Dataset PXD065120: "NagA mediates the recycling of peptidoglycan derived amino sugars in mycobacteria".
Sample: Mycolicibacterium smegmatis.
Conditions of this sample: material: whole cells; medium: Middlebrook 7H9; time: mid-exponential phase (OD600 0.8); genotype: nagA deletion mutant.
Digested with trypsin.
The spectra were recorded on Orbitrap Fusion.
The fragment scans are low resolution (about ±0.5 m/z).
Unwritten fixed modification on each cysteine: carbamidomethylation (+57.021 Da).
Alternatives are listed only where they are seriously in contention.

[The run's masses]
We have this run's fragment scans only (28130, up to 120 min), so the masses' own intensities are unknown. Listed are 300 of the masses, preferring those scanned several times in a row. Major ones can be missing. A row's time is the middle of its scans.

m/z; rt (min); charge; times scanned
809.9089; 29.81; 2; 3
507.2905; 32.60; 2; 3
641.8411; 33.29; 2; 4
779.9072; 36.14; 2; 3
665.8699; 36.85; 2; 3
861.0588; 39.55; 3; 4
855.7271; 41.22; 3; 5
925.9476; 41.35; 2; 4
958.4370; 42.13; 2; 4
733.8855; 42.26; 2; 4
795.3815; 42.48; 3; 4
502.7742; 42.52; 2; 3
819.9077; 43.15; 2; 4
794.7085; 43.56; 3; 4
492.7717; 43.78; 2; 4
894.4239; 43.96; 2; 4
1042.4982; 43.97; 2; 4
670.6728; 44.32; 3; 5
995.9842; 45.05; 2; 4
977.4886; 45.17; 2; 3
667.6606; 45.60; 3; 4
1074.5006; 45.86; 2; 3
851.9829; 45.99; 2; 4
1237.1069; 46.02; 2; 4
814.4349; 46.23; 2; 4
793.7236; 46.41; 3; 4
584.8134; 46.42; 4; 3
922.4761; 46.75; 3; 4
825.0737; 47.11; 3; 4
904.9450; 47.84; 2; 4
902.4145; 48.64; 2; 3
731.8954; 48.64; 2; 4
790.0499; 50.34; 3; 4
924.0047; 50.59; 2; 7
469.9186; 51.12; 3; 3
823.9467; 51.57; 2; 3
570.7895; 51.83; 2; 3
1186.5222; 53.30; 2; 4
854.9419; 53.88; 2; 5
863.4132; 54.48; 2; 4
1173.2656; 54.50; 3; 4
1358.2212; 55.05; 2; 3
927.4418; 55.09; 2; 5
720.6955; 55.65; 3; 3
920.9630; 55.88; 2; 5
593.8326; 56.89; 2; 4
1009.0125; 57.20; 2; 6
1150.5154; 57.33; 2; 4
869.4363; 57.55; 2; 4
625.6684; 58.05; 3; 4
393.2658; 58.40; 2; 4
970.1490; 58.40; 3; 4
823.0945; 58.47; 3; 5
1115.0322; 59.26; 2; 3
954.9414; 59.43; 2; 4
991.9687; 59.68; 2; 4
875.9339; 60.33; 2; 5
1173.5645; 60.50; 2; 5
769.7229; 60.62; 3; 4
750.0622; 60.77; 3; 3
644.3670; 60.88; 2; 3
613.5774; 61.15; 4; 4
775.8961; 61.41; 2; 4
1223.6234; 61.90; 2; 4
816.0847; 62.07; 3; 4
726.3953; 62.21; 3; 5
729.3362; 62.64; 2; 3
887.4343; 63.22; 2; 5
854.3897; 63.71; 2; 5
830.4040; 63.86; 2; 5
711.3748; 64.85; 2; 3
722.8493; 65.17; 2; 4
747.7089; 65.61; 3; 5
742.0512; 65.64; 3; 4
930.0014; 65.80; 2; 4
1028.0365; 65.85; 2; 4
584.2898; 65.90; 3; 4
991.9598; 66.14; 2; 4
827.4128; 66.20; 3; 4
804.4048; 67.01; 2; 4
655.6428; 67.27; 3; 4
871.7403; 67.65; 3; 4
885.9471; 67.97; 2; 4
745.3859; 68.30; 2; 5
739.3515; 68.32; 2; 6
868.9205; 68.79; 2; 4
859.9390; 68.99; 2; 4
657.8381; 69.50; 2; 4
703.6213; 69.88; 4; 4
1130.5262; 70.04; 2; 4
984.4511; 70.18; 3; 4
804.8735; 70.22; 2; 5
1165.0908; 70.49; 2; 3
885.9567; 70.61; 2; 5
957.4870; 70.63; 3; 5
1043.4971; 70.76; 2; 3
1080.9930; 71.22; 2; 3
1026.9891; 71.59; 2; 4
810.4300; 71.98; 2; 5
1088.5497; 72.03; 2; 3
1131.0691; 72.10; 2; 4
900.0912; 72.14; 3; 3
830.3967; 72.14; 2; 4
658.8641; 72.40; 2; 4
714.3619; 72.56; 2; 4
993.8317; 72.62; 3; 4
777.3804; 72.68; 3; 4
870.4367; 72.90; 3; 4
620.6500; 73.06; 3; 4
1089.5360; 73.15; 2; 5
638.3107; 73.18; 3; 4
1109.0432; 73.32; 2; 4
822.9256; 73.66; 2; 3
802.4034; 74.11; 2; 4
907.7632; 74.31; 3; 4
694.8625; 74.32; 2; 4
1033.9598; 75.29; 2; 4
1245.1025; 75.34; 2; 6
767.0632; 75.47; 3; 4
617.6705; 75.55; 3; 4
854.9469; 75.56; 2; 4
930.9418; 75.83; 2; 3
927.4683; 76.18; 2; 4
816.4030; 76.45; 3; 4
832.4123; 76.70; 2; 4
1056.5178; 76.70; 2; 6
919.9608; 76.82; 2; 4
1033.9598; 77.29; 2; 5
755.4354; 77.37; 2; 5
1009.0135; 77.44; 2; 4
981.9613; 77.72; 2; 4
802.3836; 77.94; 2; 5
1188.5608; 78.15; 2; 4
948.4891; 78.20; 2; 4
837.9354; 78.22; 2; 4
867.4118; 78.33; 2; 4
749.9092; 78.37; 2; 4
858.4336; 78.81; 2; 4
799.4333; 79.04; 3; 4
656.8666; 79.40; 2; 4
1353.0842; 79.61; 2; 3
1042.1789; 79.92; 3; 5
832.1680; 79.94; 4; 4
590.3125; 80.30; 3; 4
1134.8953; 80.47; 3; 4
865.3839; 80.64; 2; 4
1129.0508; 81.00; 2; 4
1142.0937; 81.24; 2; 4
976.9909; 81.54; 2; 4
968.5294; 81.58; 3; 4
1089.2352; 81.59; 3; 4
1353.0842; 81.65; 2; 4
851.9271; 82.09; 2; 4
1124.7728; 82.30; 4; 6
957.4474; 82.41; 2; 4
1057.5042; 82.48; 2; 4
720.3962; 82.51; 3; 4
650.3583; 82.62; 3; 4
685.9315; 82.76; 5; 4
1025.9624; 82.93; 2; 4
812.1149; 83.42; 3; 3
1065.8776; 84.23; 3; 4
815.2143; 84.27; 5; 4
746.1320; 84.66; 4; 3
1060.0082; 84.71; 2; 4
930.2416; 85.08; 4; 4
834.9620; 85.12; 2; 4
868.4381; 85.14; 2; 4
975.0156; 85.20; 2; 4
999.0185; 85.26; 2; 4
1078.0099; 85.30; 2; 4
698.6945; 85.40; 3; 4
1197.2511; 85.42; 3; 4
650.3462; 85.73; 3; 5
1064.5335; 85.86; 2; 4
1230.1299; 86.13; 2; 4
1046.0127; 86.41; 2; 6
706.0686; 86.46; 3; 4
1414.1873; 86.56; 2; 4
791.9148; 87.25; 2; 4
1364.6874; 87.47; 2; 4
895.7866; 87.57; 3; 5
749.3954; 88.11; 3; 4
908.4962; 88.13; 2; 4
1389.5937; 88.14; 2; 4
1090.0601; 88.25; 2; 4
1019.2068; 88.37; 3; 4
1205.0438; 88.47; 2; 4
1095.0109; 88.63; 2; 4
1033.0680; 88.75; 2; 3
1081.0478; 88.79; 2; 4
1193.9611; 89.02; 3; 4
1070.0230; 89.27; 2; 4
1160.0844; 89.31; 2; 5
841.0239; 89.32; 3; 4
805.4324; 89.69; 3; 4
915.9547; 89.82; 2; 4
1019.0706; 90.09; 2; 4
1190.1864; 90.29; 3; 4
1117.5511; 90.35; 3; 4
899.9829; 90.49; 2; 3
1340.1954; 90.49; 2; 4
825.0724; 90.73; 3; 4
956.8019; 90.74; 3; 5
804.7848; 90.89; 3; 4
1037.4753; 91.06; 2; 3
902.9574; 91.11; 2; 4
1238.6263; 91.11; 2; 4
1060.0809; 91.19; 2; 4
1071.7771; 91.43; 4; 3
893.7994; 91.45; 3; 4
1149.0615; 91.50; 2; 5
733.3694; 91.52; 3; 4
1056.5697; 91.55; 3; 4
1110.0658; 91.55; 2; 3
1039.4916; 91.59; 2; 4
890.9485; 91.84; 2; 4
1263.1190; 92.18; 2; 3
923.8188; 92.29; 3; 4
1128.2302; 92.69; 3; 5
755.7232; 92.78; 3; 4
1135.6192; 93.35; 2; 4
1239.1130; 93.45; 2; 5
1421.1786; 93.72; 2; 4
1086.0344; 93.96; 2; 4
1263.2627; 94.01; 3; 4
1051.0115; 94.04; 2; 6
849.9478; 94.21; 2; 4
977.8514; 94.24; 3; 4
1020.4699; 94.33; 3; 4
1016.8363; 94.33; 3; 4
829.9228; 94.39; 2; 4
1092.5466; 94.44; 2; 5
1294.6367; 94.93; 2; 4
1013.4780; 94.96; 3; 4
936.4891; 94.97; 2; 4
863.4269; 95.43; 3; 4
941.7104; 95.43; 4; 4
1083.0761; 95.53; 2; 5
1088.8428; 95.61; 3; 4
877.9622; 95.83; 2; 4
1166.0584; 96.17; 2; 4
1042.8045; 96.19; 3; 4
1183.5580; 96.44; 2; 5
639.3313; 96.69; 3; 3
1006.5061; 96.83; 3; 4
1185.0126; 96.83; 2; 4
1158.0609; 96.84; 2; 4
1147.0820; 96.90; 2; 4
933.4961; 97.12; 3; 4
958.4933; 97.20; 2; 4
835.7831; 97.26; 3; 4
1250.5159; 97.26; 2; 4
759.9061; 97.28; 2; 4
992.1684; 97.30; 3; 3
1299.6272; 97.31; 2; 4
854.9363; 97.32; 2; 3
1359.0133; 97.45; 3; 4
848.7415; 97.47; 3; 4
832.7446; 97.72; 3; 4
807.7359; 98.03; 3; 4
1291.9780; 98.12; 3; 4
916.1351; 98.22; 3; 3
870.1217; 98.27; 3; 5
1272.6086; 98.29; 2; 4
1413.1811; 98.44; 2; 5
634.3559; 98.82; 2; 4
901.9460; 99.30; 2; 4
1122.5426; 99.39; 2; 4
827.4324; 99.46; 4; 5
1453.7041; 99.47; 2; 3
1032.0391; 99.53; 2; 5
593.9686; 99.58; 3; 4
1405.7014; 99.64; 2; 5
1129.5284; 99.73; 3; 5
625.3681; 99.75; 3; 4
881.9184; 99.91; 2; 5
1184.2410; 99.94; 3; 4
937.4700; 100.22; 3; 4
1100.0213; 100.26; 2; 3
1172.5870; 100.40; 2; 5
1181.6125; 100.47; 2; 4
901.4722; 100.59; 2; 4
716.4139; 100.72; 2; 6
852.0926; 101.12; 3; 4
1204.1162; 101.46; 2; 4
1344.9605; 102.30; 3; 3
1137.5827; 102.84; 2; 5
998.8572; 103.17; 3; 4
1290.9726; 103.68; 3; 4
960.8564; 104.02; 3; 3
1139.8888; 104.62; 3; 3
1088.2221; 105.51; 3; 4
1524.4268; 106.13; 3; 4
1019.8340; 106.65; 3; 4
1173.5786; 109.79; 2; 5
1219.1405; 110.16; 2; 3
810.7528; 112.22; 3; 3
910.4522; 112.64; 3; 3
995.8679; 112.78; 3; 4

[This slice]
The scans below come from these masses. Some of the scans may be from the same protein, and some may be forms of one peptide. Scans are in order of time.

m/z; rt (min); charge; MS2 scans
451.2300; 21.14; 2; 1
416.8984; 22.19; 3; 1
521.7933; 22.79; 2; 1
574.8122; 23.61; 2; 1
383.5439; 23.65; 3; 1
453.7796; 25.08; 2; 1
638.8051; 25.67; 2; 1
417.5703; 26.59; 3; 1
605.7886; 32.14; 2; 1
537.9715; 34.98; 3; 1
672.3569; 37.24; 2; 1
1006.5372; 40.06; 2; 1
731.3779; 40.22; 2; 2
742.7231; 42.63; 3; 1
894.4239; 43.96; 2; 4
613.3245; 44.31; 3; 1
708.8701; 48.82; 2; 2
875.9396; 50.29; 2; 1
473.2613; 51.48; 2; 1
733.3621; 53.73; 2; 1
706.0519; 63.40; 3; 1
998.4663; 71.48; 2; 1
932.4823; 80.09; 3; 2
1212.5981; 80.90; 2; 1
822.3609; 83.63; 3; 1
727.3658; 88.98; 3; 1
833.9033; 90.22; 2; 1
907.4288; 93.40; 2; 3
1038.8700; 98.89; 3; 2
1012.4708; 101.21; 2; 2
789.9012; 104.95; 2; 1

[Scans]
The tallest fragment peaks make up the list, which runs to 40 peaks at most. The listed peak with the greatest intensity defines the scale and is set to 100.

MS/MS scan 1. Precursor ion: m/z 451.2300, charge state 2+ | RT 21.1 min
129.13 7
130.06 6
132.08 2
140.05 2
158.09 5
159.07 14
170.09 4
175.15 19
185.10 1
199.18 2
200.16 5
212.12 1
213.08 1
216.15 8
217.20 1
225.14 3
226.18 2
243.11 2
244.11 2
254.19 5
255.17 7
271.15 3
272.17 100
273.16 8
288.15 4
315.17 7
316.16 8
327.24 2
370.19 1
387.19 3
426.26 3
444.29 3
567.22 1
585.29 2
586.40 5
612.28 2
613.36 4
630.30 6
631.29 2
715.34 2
Peak annotations:
158.09  y1-17
175.15  y1
254.19  y2-18
255.17  y2-17
272.17  y2
288.15  a2
316.16  b2
586.40  y5
612.28  b5-18
613.36  b5-17
630.30  b5
631.29  b5 13C
Matches:
1. WEAKDPR (confidence 99%)
Protein: Short chain dehydrogenase (MSMEG_3619, A0QYD4)

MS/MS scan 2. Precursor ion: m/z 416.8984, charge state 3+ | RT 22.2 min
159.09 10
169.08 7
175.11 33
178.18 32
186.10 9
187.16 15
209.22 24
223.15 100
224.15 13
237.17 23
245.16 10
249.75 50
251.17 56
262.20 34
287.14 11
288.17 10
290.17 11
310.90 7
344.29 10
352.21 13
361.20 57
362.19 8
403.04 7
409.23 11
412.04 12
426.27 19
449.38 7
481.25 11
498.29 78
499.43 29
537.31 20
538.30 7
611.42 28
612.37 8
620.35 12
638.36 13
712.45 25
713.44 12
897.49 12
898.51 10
Peak annotations:
175.11  y1
223.15  a2
245.16  y2-17
249.75  y4^2+
251.17  b2
262.20  y2
310.90  b6-18^2+
344.29  y3-17
352.21  b3
361.20  y3
362.19  y3 13C
409.23  b4
449.38  y8^2+
481.25  y4-17
498.29  y4
499.43  y4 13C
537.31  b5
538.30  b5 13C
611.42  y5
612.37  y5 13C
620.35  b6-18
638.36  b6
712.45  y6
713.44  y6 13C
897.49  y8
Matches:
1. HITGQTLHVSR (confidence 99%)
Protein: Short chain dehydrogenase (MSMEG_3619, A0QYD4)

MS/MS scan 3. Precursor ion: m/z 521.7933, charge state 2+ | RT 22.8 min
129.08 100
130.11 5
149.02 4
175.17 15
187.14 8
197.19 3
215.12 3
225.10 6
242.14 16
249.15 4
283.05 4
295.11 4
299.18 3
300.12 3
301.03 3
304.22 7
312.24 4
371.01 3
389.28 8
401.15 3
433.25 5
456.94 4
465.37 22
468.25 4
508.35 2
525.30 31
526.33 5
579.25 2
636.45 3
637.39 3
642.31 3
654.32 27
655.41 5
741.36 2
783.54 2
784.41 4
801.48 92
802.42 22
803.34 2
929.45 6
Peak annotations:
175.17  y1
225.10  b2-17
242.14  b2
295.11  y2-17
312.24  y2
389.28  b3
465.37  y8^2+
468.25  y4
508.35  y5-17
525.30  y5
526.33  y5 13C
654.32  y6
655.41  y6 13C
784.41  y7-17
801.48  y7
802.42  y7 13C
929.45  y8
Matches:
1. LKFEGGVHR (confidence 99%)
Protein: Peptide chain release factor 1 (prfA, A0R214)

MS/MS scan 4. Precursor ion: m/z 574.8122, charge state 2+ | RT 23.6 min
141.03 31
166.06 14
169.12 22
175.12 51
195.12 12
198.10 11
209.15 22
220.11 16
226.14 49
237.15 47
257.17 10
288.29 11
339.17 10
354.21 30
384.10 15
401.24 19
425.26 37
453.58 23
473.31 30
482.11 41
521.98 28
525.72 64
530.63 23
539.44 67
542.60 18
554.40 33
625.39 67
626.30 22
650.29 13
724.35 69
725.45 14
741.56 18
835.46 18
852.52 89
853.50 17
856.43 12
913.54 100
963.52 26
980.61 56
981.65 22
Peak annotations:
141.03  a2
169.12  b2
175.12  y1
288.29  y2
425.26  y3 or b4
539.44  y9^2+
554.40  y4
625.39  y5
626.30  y5 13C
724.35  y6 or b7
835.46  y7-17
852.52  y7
853.50  y7 13C
963.52  y8-17
980.61  y8
981.65  y8 13C
Matches:
1. APQQVAEHLR (confidence 99%)
Protein: HAD-superfamily hydrolase, subfamily IIA (MSMEI_3664, I7GAE4)

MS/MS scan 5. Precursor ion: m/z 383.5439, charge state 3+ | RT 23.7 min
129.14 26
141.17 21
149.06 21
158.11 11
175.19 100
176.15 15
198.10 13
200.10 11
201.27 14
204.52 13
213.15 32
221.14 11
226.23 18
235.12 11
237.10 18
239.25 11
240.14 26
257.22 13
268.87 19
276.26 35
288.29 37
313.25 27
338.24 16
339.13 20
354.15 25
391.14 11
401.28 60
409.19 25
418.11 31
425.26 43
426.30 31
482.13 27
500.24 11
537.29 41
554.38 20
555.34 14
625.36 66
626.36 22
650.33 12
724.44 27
Same neutral mass as scan 4, in a different charge state and at about the same time. Shared peaks include that scan's y1, y2, y4 and y5.
Peak annotations:
141.17  a2
158.11  y1-17
175.19  y1
213.15  y3^2+ or b4^2+
288.29  y2
313.25  y5^2+
425.26  b4 or y3
537.29  y4-17
554.38  y4
625.36  y5
626.36  y5 13C
724.44  y6 or b7
Matches:
1. APQQVAEHLR (confidence 99%)
Protein: HAD-superfamily hydrolase, subfamily IIA (MSMEI_3664, I7GAE4)

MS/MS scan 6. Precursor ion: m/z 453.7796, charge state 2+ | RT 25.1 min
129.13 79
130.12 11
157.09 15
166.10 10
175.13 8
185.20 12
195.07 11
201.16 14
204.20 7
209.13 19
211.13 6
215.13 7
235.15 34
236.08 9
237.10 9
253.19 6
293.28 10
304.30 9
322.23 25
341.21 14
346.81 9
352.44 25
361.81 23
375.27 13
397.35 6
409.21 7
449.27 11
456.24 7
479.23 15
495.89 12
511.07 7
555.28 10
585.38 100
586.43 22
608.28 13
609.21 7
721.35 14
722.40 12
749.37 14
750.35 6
Peak annotations:
157.09  y1-18 or a2
175.13  y1
185.20  b2
293.28  y5^2+
322.23  b3
361.81  y6^2+
375.27  y3
397.35  y7^2+
585.38  y5
586.43  y5 13C
Matches:
1. IAHPLISR (confidence 99%)
Protein: Conserved transmembrane ATP-binding protein ABC transporter (MSMEI_1603, I7G4H0)

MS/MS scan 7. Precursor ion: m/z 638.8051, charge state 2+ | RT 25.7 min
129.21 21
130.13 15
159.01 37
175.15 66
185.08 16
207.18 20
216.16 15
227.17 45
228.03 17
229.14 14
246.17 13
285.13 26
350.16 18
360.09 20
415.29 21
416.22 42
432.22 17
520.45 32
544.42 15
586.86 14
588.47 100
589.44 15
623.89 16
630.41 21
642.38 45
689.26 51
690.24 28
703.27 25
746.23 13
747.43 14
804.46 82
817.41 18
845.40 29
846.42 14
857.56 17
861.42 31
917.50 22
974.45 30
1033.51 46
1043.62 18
Peak annotations:
159.01  immonium W
175.15  y1
216.16  a2
227.17  b2-17
246.17  y2
415.29  y3-17
416.22  b4
432.22  y3
588.47  y5
589.44  y5 13C
689.26  b7
690.24  b7 13C
703.27  y6
746.23  b8
817.41  a9
845.40  b9
846.42  b9 13C
861.42  y8
1033.51  y10
Matches:
1. SRGDSADGVWAR (confidence 99%)
Protein: Peptide chain release factor 1 (prfA, A0R214)

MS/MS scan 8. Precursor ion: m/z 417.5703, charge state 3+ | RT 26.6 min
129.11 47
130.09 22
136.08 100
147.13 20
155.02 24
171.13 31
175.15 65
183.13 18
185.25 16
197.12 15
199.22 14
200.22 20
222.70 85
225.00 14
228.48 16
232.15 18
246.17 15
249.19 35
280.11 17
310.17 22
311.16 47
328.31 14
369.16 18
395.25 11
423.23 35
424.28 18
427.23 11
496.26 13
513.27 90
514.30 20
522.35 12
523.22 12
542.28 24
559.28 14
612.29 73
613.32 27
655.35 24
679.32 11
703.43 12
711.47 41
Peak annotations:
175.15  y1
183.13  b2-17
185.25  y3^2+
200.22  b2
232.15  y2
310.17  b3-18
311.16  b6-18^2+ or b3-17
328.31  b3
369.16  y3
423.23  b4-18
496.26  y5-17
513.27  y5
514.30  y5 13C
522.35  b5-18
612.29  y6
613.32  y6 13C
711.47  y7
Matches:
1. QAQLVVVGSHGR (confidence 99%)
Protein: Universal stress protein MSMEG_3950/MSMEI_3859 (MSMEG_3950, A0QZA1)

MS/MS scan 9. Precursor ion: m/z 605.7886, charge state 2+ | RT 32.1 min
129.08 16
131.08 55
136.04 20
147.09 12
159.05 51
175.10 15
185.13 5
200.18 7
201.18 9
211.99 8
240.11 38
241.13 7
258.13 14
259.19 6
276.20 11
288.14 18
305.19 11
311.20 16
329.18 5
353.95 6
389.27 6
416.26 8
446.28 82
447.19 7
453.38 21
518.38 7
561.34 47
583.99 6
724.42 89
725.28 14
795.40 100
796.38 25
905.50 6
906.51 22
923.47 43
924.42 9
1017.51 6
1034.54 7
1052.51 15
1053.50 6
Peak annotations:
131.08  a2
136.04  immonium Y
159.05  b2
175.10  y1
258.13  y2-18
276.20  y2
288.14  b3
389.27  y3
416.26  b4
446.28  y4
447.19  y4 13C
453.38  y8-18^2+
561.34  y5
724.42  y6
725.28  y6 13C
795.40  y7
796.38  y7 13C
905.50  y8-18
906.51  y8-17
923.47  y8
924.42  y8 13C
1034.54  y9-18
1052.51  y9
1053.50  y9 13C
Matches:
1. SAEQAYDGLTR (confidence 99%)
Protein: Short chain dehydrogenase (MSMEG_3619, A0QYD4)

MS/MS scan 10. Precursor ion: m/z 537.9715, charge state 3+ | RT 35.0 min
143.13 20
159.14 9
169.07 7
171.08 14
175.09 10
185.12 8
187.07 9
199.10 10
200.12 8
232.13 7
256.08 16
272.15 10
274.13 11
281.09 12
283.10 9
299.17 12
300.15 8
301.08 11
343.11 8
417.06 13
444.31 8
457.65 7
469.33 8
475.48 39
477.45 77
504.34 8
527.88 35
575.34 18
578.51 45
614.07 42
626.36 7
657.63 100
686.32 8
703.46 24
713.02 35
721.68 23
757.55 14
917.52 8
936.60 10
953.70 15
Peak annotations:
143.13  a2
171.08  b2
175.09  y1
272.15  y2
281.09  b3-18
299.17  b3
477.45  y8^2+
527.88  y9^2+
578.51  y10^2+
614.07  y11^2+
626.36  y5
657.63  y12^2+
721.68  y13^2+
953.70  y8
Matches:
1. VAQSATTPVMVVRPR (confidence 99%)
Protein: Universal stress protein MSMEG_3950/MSMEI_3859 (MSMEG_3950, A0QZA1)

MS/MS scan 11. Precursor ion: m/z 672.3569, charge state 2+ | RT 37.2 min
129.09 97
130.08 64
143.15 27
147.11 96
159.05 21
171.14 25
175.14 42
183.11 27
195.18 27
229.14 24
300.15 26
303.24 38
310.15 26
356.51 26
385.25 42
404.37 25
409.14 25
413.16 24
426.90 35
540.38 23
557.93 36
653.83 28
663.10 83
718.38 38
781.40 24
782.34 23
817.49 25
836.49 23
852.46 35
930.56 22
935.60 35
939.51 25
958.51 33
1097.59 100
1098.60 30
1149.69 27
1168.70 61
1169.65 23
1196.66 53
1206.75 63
Peak annotations:
175.14  y1
195.18  b2
310.15  b3
409.14  b4
663.10  precursor-18^2+
836.49  y7
935.60  y8
1149.69  y10
1169.65  b11
1206.75  y11
Matches:
1. HGDVVVVNVSYR (confidence 99%)
Protein: Carboxylic ester hydrolase (MSMEI_6139, I7GGB1)

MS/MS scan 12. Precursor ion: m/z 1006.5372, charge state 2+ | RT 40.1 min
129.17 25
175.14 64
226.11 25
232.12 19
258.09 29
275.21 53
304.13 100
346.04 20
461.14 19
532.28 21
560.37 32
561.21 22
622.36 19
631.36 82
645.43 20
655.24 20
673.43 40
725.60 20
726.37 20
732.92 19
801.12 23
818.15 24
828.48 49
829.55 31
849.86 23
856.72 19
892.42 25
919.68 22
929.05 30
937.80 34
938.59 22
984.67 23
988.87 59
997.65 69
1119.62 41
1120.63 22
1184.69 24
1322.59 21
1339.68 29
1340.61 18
Peak annotations:
175.14  y1
258.09  b2-17
275.21  b2
304.13  y2
532.28  a5
560.37  b5
645.43  a6
673.43  b6
919.68  b17^2+
929.05  y17-18^2+
937.80  y17^2+
997.65  precursor-18^2+
1339.68  y12
1340.61  y12 13C
Matches:
1. HHATLIPLPGGTEIRDER (confidence 90%)
Protein: Conserved transmembrane ATP-binding protein ABC transporter (MSMEI_1603, I7G4H0)

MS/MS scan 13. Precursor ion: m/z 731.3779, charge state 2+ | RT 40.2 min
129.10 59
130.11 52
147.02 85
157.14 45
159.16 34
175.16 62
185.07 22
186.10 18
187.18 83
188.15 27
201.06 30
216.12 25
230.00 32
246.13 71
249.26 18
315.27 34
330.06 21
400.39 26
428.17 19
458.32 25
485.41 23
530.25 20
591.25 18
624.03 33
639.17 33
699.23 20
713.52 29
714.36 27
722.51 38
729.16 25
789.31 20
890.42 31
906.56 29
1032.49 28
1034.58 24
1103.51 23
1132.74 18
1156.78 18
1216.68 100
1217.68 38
Peak annotations:
129.10  y1-18
147.02  y1
157.14  a2
159.16  immonium W
185.07  b2
246.13  y2
400.39  a4
428.17  b4
458.32  y4
639.17  y10^2+
722.51  precursor-18^2+
906.56  y7
1034.58  y8
1216.68  b10
1217.68  b10 13C
Matches:
1. LAGWQERYPDVK (confidence 99%)
Protein: Universal stress protein MSMEG_3950/MSMEI_3859 (MSMEG_3950, A0QZA1)

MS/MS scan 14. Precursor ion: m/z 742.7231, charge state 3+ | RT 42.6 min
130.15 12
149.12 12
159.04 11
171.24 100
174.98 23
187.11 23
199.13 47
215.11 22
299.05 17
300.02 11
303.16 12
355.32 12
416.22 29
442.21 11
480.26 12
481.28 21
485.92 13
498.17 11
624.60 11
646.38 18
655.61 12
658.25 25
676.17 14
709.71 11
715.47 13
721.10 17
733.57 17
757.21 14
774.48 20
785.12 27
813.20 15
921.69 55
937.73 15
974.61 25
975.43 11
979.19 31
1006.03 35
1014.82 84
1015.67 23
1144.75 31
Peak annotations:
130.15  y1-17
171.24  a2
199.13  b2
303.16  y2
416.22  y3
646.38  y5
658.25  b6
709.71  y19^3+
715.47  b7
774.48  y6
785.12  y14^2+
921.69  y16^2+
974.61  y8
975.43  y8 13C
979.19  y17^2+
1014.82  y18^2+
1144.75  y10
Matches:
1. VVADCLGETHGLTVQTEIRK (confidence 99%)
Protein: Universal stress protein MSMEG_3950/MSMEI_3859 (MSMEG_3950, A0QZA1)

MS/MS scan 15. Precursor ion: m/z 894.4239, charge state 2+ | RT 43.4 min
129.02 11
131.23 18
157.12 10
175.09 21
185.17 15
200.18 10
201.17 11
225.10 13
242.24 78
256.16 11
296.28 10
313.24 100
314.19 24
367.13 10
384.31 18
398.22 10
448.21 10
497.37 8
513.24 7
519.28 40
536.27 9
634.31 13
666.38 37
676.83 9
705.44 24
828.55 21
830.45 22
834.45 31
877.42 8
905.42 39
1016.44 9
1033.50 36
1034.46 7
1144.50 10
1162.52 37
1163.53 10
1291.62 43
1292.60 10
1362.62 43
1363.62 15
Peak annotations:
157.12  y1-18
175.09  y1
225.10  b2-17
242.24  b2
296.28  b3-17
313.24  b3
398.22  a4
448.21  y4
497.37  b5
519.28  y5
634.31  y6
705.44  y7
834.45  y8
905.42  y9
1016.44  y10-17
1033.50  y10
1034.46  y10 13C
1144.50  y11-18
1162.52  y11
1163.53  y11 13C
1291.62  y12
1292.60  y12 13C
1362.62  y13
1363.62  y13 13C
Matches:
1. LQALAEEQAEADASADR (confidence 99%)
Protein: Peptide chain release factor 1 (prfA, A0R214)

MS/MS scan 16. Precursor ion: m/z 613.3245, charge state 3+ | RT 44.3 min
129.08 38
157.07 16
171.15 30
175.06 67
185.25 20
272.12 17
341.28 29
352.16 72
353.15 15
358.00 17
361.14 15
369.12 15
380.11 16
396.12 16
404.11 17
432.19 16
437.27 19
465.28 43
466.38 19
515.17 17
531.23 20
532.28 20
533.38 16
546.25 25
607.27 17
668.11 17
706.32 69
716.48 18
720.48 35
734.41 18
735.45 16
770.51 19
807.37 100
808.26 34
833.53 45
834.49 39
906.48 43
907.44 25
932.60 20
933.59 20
Peak annotations:
157.07  y1-18
175.06  y1
352.16  b3
353.15  b3 13C
404.11  y6^2+
437.27  a4
465.28  b4
546.25  y4
706.32  y5
720.48  b7
807.37  y6
808.26  y6 13C
833.53  b8
906.48  y7
907.44  y7 13C
932.60  b9
Matches:
1. ITHLPTGIVVTCQNER (confidence 99%)
Protein: Peptide chain release factor 1 (prfA, A0R214)

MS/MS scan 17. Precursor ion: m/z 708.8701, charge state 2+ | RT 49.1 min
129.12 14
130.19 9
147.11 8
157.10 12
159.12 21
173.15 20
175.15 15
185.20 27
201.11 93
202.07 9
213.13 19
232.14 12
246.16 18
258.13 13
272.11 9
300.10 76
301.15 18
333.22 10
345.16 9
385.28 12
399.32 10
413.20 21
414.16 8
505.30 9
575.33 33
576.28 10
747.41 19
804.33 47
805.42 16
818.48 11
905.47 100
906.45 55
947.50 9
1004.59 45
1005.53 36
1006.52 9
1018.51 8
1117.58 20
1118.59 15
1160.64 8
Peak annotations:
157.10  y1-18
173.15  a2
175.15  y1
201.11  b2
232.14  y2
272.11  a3
300.10  b3
345.16  y3
385.28  a4
413.20  b4
414.16  b4 13C
575.33  y5
576.28  y5 13C
747.41  y7
804.33  y8
805.42  y8 13C
905.47  y9
906.45  y9 13C
1004.59  y10
1005.53  y10 13C
1117.58  y11
1118.59  y11 13C
Matches:
1. AEVLVTGGDTELGR (confidence 99%)
Protein: Short chain dehydrogenase (MSMEG_3619, A0QYD4)

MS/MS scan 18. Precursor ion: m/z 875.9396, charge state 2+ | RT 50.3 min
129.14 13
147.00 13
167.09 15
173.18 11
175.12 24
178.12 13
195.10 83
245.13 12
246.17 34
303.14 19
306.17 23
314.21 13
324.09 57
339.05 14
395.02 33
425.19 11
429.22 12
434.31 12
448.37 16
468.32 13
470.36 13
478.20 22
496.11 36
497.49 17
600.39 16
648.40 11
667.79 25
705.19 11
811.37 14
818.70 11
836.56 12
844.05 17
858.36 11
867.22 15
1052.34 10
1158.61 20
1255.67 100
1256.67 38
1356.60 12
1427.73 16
Peak annotations:
167.09  a2
175.12  y1
195.10  b2
246.17  y2
306.17  b3-18
324.09  b3
395.02  b4
468.32  a5
478.20  b5-18
496.11  b5
867.22  precursor-18^2+
1158.61  y12
1255.67  y13
1256.67  y13 13C
1356.60  y14
1427.73  y15
Matches:
1. GHEATPGAVESLAGLDAR (confidence 90%)
Protein: HAD-superfamily hydrolase, subfamily IIA (MSMEI_3664, I7GAE4)

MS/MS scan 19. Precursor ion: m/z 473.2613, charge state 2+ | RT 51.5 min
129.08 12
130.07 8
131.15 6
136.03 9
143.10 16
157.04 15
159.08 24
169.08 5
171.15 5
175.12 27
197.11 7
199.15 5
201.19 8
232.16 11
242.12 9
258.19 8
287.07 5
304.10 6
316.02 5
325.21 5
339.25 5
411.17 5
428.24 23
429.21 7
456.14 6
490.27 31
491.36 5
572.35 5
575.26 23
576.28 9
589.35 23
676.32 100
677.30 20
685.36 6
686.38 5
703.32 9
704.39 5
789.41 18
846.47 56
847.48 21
Peak annotations:
129.08  a2
157.04  b2
159.08  immonium W
175.12  y1
242.12  a3
287.07  y2-17
304.10  y2
339.25  b4-18
428.24  a5
456.14  b5
490.27  y3
491.36  y3 13C
572.35  y4-17
589.35  y4
676.32  y5
677.30  y5 13C
789.41  y6
846.47  y7
847.48  y7 13C
Matches:
1. VGISVWER (confidence 99%)
Protein: Pyridoxamine 5'-phosphate oxidase family protein (MSMEG_0048, A0QNH8)

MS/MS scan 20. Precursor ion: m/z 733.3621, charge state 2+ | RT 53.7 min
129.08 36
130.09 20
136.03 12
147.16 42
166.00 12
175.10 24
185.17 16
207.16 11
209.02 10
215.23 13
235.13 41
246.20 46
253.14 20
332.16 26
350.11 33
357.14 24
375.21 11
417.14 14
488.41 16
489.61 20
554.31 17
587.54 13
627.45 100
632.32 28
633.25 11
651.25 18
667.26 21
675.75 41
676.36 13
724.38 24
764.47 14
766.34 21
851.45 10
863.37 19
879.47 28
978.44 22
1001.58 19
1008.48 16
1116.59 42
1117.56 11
Peak annotations:
129.08  y1-18
147.16  y1
185.17  a2
246.20  y2
332.16  b3-18
350.11  b3
357.14  y3-18
375.21  y3
488.41  y4
587.54  y5
627.45  y11^2+
651.25  b6
675.75  y12^2+
724.38  precursor-18^2+
766.34  b7
879.47  b8
978.44  b9
1001.58  y9
1116.59  y10
1117.56  y10 13C
Matches:
1. DPHDADDIVLEVK (confidence 99%)
Protein: Peptide chain release factor 1 (prfA, A0R214)

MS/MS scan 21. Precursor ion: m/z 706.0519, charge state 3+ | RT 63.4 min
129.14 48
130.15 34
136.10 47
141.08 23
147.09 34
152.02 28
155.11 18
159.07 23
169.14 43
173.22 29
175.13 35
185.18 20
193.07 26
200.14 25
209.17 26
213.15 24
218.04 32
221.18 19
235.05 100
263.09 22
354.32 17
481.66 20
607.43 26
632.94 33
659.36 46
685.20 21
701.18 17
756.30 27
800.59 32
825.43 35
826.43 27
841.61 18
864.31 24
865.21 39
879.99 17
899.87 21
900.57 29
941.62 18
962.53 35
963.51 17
Peak annotations:
136.10  immonium Y
152.02  y2^2+
175.13  y1
193.07  a2
221.18  b2
481.66  y9^2+
632.94  y19^3+
701.18  y13^2+
800.59  y15^2+
825.43  y8
864.31  y17^2+
899.87  y18^2+
962.53  y9
963.51  y9 13C
Matches:
1. YGPAGAAQVLLIHGLTGHGQR (confidence 90%)
Protein: Hydrolase, alpha/beta fold LipV (lipV, I7FA07)

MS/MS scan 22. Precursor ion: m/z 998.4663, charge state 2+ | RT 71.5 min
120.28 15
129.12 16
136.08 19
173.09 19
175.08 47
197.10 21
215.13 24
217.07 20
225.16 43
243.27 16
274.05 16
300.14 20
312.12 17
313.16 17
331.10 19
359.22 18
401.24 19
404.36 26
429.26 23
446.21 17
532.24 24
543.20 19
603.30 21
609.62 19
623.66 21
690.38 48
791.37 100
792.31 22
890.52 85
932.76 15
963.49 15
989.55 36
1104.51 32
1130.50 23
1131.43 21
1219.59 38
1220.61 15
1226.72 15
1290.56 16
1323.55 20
Peak annotations:
175.08  y1
215.13  a2
225.16  b2-18
243.27  b2
300.14  b3
404.36  y4
429.26  b4-18
532.24  y5
603.30  y6
690.38  y7
791.37  y8
792.31  y8 13C
890.52  y9
1104.51  y11
1219.59  y12
1220.61  y12 13C
1290.56  y13
Matches:
1. ELGFSGDADDVVTSAQSAAR (confidence 99%)
Protein: HAD-superfamily hydrolase, subfamily IIA (MSMEI_3664, I7GAE4)

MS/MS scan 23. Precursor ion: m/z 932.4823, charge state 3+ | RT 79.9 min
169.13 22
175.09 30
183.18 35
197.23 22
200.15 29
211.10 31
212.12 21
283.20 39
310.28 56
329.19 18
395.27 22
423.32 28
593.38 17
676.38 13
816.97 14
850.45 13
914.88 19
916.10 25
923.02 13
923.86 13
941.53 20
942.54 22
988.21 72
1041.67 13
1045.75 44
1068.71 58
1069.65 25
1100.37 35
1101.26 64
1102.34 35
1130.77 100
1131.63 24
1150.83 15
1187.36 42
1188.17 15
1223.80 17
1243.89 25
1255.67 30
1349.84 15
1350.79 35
Peak annotations:
175.09  y1
183.18  a2
211.10  b2
310.28  b3
395.27  a4
423.32  b4
593.38  b6
850.45  a9
916.10  y17^2+
923.02  b19^2+
988.21  y19^2+
1045.75  y20^2+
1130.77  y22^2+
1187.36  y23^2+
1243.89  y24^2+
1349.84  b14
Matches:
1. LPVLLGIDGSPASEVATSHAFDEASRR (confidence 90%)
Protein: Universal stress protein MSMEG_3950/MSMEI_3859 (MSMEG_3950, A0QZA1)

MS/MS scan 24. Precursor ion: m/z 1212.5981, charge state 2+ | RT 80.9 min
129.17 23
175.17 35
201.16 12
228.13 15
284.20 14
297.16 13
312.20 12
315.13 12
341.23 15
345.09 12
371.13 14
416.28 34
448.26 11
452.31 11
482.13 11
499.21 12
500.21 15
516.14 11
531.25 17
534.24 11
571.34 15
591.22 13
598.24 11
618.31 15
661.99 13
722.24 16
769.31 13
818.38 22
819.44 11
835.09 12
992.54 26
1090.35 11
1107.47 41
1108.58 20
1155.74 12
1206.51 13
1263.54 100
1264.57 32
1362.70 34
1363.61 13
Peak annotations:
175.17  y1
228.13  b2
297.16  b3-18
315.13  b3
345.09  y3
416.28  y4
531.25  y5
598.24  b6-18
618.31  y6
818.38  y8 or b8-18
992.54  y10
1107.47  y11
1108.58  y11 13C
1206.51  y12
1263.54  y13
1264.57  y13 13C
1362.70  y14
1363.61  y14 13C
Matches:
1. VQSATEYGILVGVDSSAESDAAVR (confidence 99%)
Protein: Universal stress protein MSMEG_3950/MSMEI_3859 (MSMEG_3950, A0QZA1)

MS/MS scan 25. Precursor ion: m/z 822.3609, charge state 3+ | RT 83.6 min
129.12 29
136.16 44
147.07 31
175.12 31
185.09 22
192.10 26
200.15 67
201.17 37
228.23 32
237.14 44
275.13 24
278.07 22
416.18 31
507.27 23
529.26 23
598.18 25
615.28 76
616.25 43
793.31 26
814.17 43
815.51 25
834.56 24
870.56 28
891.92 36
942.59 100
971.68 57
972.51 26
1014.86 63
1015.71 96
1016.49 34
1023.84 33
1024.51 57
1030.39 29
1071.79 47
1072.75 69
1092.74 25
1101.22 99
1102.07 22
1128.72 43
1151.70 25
Peak annotations:
136.16  immonium Y
175.12  y1
237.14  a2
793.31  y6
834.56  y13^2+
891.92  y14^2+
942.59  y15^2+
1023.84  y16^2+
1030.39  a9
1072.75  y17^2+
1101.22  y18^2+
1151.70  y19^2+
Matches:
1. YTGPYTDEMRPFVDQMMNNR (confidence 90%)
Protein: Pyridoxamine 5'-phosphate oxidase family protein (MSMEG_0048, A0QNH8)

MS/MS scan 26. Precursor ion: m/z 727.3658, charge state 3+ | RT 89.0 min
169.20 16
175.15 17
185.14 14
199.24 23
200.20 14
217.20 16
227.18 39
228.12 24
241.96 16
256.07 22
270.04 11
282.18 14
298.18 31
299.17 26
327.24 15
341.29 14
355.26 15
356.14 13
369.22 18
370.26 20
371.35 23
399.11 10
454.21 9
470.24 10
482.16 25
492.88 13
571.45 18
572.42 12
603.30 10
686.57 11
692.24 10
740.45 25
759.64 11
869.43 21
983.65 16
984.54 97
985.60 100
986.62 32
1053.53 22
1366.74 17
Peak annotations:
175.15  y1
603.30  y5
740.45  y6 or y13^2+
869.43  y7
1053.53  y9
1366.74  y12
Matches:
1. SGTDTAPAIEALLAEHADLER (confidence 90%)
Protein: Peptide chain release factor 1 (prfA, A0R214)

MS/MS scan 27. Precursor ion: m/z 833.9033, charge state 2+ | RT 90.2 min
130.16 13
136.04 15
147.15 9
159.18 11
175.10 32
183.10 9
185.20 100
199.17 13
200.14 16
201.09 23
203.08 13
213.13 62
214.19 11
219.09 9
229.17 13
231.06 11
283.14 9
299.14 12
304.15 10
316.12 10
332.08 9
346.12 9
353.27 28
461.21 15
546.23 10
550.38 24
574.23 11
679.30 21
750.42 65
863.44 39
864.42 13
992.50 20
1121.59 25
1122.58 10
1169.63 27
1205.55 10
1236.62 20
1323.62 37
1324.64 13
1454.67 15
Peak annotations:
175.10  y1
185.20  a2
213.13  b2
304.15  y2
316.12  a3
546.23  b5
550.38  y4
679.30  y5
750.42  y6
863.44  y7
864.42  y7 13C
992.50  y8
1121.59  y9
1122.58  y9 13C
1236.62  y10
1323.62  y11
1324.64  y11 13C
1454.67  y12
Matches:
1. IVMSDEEIAEFVER (confidence 99%)
Protein: Pyridoxamine 5'-phosphate oxidase family protein (MSMEG_0048, A0QNH8)

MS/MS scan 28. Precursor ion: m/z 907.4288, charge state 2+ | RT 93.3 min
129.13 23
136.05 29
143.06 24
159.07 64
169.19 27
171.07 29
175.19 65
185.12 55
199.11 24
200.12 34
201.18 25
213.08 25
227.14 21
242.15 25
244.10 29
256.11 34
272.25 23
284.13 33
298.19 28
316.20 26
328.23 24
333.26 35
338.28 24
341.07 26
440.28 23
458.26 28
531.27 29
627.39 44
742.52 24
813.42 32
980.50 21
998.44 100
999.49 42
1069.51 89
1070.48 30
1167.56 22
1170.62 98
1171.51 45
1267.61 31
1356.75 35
Peak annotations:
143.06  b2
159.07  immonium W
175.19  y1
256.11  b3
316.20  y3-17
333.26  y3
440.28  b5-18
458.26  b5
627.39  y5
742.52  y6
813.42  y7
980.50  y9-18
998.44  y9
999.49  y9 13C
1069.51  y10
1070.48  y10 13C
1170.62  y11
1171.51  y11 13C
1356.75  y12
Matches:
1. AALSDWTAGQADFFGTR (confidence 99%)
Protein: Short chain dehydrogenase (MSMEG_3619, A0QYD4)

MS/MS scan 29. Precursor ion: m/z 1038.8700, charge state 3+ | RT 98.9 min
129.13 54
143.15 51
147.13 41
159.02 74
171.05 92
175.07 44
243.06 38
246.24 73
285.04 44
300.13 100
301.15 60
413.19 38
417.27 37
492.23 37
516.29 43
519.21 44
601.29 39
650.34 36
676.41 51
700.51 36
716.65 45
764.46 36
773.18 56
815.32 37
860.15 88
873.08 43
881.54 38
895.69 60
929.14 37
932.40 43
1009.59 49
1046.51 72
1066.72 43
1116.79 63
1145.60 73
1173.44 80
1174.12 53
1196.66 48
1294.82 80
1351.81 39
Peak annotations:
129.13  y1-18
143.15  a2
147.13  y1
171.05  b2
246.24  y2
300.13  b3
413.19  b4
700.51  y6
815.32  y7
860.15  y15^2+
895.69  y16^2+
1116.79  y20^2+ or y10
1173.44  y21^2+
1351.81  y24^2+
Matches:
1. VAELDNQLTDLLAPRDPHDADDIVLEVK (confidence 90%)
Protein: Peptide chain release factor 1 (prfA, A0R214)

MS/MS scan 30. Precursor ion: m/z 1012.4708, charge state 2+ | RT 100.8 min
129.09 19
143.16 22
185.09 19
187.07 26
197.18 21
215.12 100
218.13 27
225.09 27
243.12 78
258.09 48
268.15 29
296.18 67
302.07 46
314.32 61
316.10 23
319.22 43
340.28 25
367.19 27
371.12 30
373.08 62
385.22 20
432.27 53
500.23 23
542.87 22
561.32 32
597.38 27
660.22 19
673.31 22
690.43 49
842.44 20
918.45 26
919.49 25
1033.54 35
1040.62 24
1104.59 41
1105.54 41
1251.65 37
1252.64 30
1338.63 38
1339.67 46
Peak annotations:
129.09  y1-18
215.12  a2
218.13  y2
225.09  b2-18
243.12  b2
296.18  b3-18
314.32  b3
319.22  y3
367.19  b4-18
385.22  b4
432.27  y4
500.23  b5
561.32  y5
597.38  b6-18
673.31  y6-17
690.43  y6
918.45  y8
1033.54  y9
1104.59  y10
1251.65  y11
1252.64  y11 13C
1338.63  y12
Matches:
1. ELAADDASFADEVEELTAK (confidence 99%)
Protein: Peptide chain release factor 1 (prfA, A0R214)

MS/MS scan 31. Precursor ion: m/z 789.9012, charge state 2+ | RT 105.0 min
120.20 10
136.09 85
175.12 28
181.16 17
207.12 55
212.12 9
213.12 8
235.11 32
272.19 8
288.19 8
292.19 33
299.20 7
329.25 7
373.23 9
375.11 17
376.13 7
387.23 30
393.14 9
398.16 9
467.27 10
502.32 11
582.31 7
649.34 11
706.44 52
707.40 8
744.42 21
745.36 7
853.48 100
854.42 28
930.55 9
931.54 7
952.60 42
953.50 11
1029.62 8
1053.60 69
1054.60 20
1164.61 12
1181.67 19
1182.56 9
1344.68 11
Peak annotations:
120.20  immonium F
136.09  immonium Y
175.12  y1
207.12  a2
235.11  b2
288.19  y2
387.23  y3
398.16  b3
502.32  y4
582.31  y10-18^2+
649.34  y5
706.44  y6
707.40  y6 13C
853.48  y7
854.42  y7 13C
930.55  b8
952.60  y8
953.50  y8 13C
1053.60  y9
1054.60  y9 13C
1164.61  y10-17 or a10
1181.67  y10
1182.56  y10 13C
1344.68  y11
Matches:
1. SFYQTVFGFDVLR (confidence 99%)
Protein: Lactoylglutathione lyase (MSMEI_6561, I7GBJ6)

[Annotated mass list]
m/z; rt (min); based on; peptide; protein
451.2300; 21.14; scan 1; WEAKDPR; Short chain dehydrogenase (A0QYD4)
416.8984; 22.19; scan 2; HITGQTLHVSR; Short chain dehydrogenase (A0QYD4)
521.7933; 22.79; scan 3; LKFEGGVHR; prfA
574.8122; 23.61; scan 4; APQQVAEHLR; HAD-superfamily hydrolase, subfamily IIA (I7GAE4)
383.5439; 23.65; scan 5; APQQVAEHLR; HAD-superfamily hydrolase, subfamily IIA (I7GAE4)
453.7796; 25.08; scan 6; IAHPLISR; Conserved transmembrane ATP-binding protein ABC transporter (I7G4H0)
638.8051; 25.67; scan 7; SRGDSADGVWAR; prfA
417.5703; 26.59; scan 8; QAQLVVVGSHGR; MSMEG_3950
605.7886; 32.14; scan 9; SAEQAYDGLTR; Short chain dehydrogenase (A0QYD4)
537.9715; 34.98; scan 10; VAQSATTPVMVVRPR; MSMEG_3950
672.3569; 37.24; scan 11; HGDVVVVNVSYR; Carboxylic ester hydrolase (I7GGB1)
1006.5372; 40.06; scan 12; HHATLIPLPGGTEIRDER; Conserved transmembrane ATP-binding protein ABC transporter (I7G4H0)
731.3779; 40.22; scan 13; LAGWQERYPDVK; MSMEG_3950
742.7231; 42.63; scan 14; VVADCLGETHGLTVQTEIRK; MSMEG_3950
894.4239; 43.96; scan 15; LQALAEEQAEADASADR; prfA
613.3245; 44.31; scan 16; ITHLPTGIVVTCQNER; prfA
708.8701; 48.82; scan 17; AEVLVTGGDTELGR; Short chain dehydrogenase (A0QYD4)
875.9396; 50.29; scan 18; GHEATPGAVESLAGLDAR; HAD-superfamily hydrolase, subfamily IIA (I7GAE4)
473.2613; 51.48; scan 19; VGISVWER; Pyridoxamine 5'-phosphate oxidase family protein (A0QNH8)
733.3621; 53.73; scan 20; DPHDADDIVLEVK; prfA
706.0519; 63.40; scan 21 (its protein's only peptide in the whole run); YGPAGAAQVLLIHGLTGHGQR; lipV (rests on one peptide)
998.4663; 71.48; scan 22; ELGFSGDADDVVTSAQSAAR; HAD-superfamily hydrolase, subfamily IIA (I7GAE4)
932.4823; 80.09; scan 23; LPVLLGIDGSPASEVATSHAFDEASRR; MSMEG_3950
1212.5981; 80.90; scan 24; VQSATEYGILVGVDSSAESDAAVR; MSMEG_3950
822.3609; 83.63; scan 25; YTGPYTDEMRPFVDQMMNNR; Pyridoxamine 5'-phosphate oxidase family protein (A0QNH8)
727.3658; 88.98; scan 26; SGTDTAPAIEALLAEHADLER; prfA
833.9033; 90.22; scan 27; IVMSDEEIAEFVER; Pyridoxamine 5'-phosphate oxidase family protein (A0QNH8)
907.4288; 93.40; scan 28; AALSDWTAGQADFFGTR; Short chain dehydrogenase (A0QYD4)
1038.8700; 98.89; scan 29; VAELDNQLTDLLAPRDPHDADDIVLEVK; prfA
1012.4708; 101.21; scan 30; ELAADDASFADEVEELTAK; prfA
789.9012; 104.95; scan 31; SFYQTVFGFDVLR; Lactoylglutathione lyase (I7GBJ6)

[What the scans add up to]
- Scans 1, 2, 9, 17 and 28: 5 peptides of Short chain dehydrogenase (MSMEG_3619, A0QYD4). These scans cover residues 2-15, 82-88, 146-162, 174-184 and 207-217 of its 223 residues.
- Scans 3, 7, 15, 16, 20, 26, 29 and 30: 8 peptides of Peptide chain release factor 1 (prfA, A0R214). These scans cover residues 2-22, 68-114, 166-186, 249-264 and 281-297 of its 359 residues.
- Scans 4, 5, 18 and 22: 3 peptides of HAD-superfamily hydrolase, subfamily IIA (MSMEI_3664, I7GAE4). These scans cover residues 22-39 and 50-79 of its 342 residues.
- Scans 6 and 12: 2 peptides of Conserved transmembrane ATP-binding protein ABC transporter (MSMEI_1603, I7G4H0). These scans cover residues 41-48 and 283-300 of its 902 residues.
- Scans 8, 10, 13, 14, 23 and 24: 6 peptides of Universal stress protein MSMEG_3950/MSMEI_3859 (MSMEG_3950, A0QZA1). These scans cover residues 2-25, 78-97, 159-185, 223-234, 254-265 and 280-294 of its 294 residues.
- Scans 19, 25 and 27: 3 peptides of Pyridoxamine 5'-phosphate oxidase family protein (MSMEG_0048, A0QNH8). These scans cover residues 9-22 and 105-132 of its 167 residues.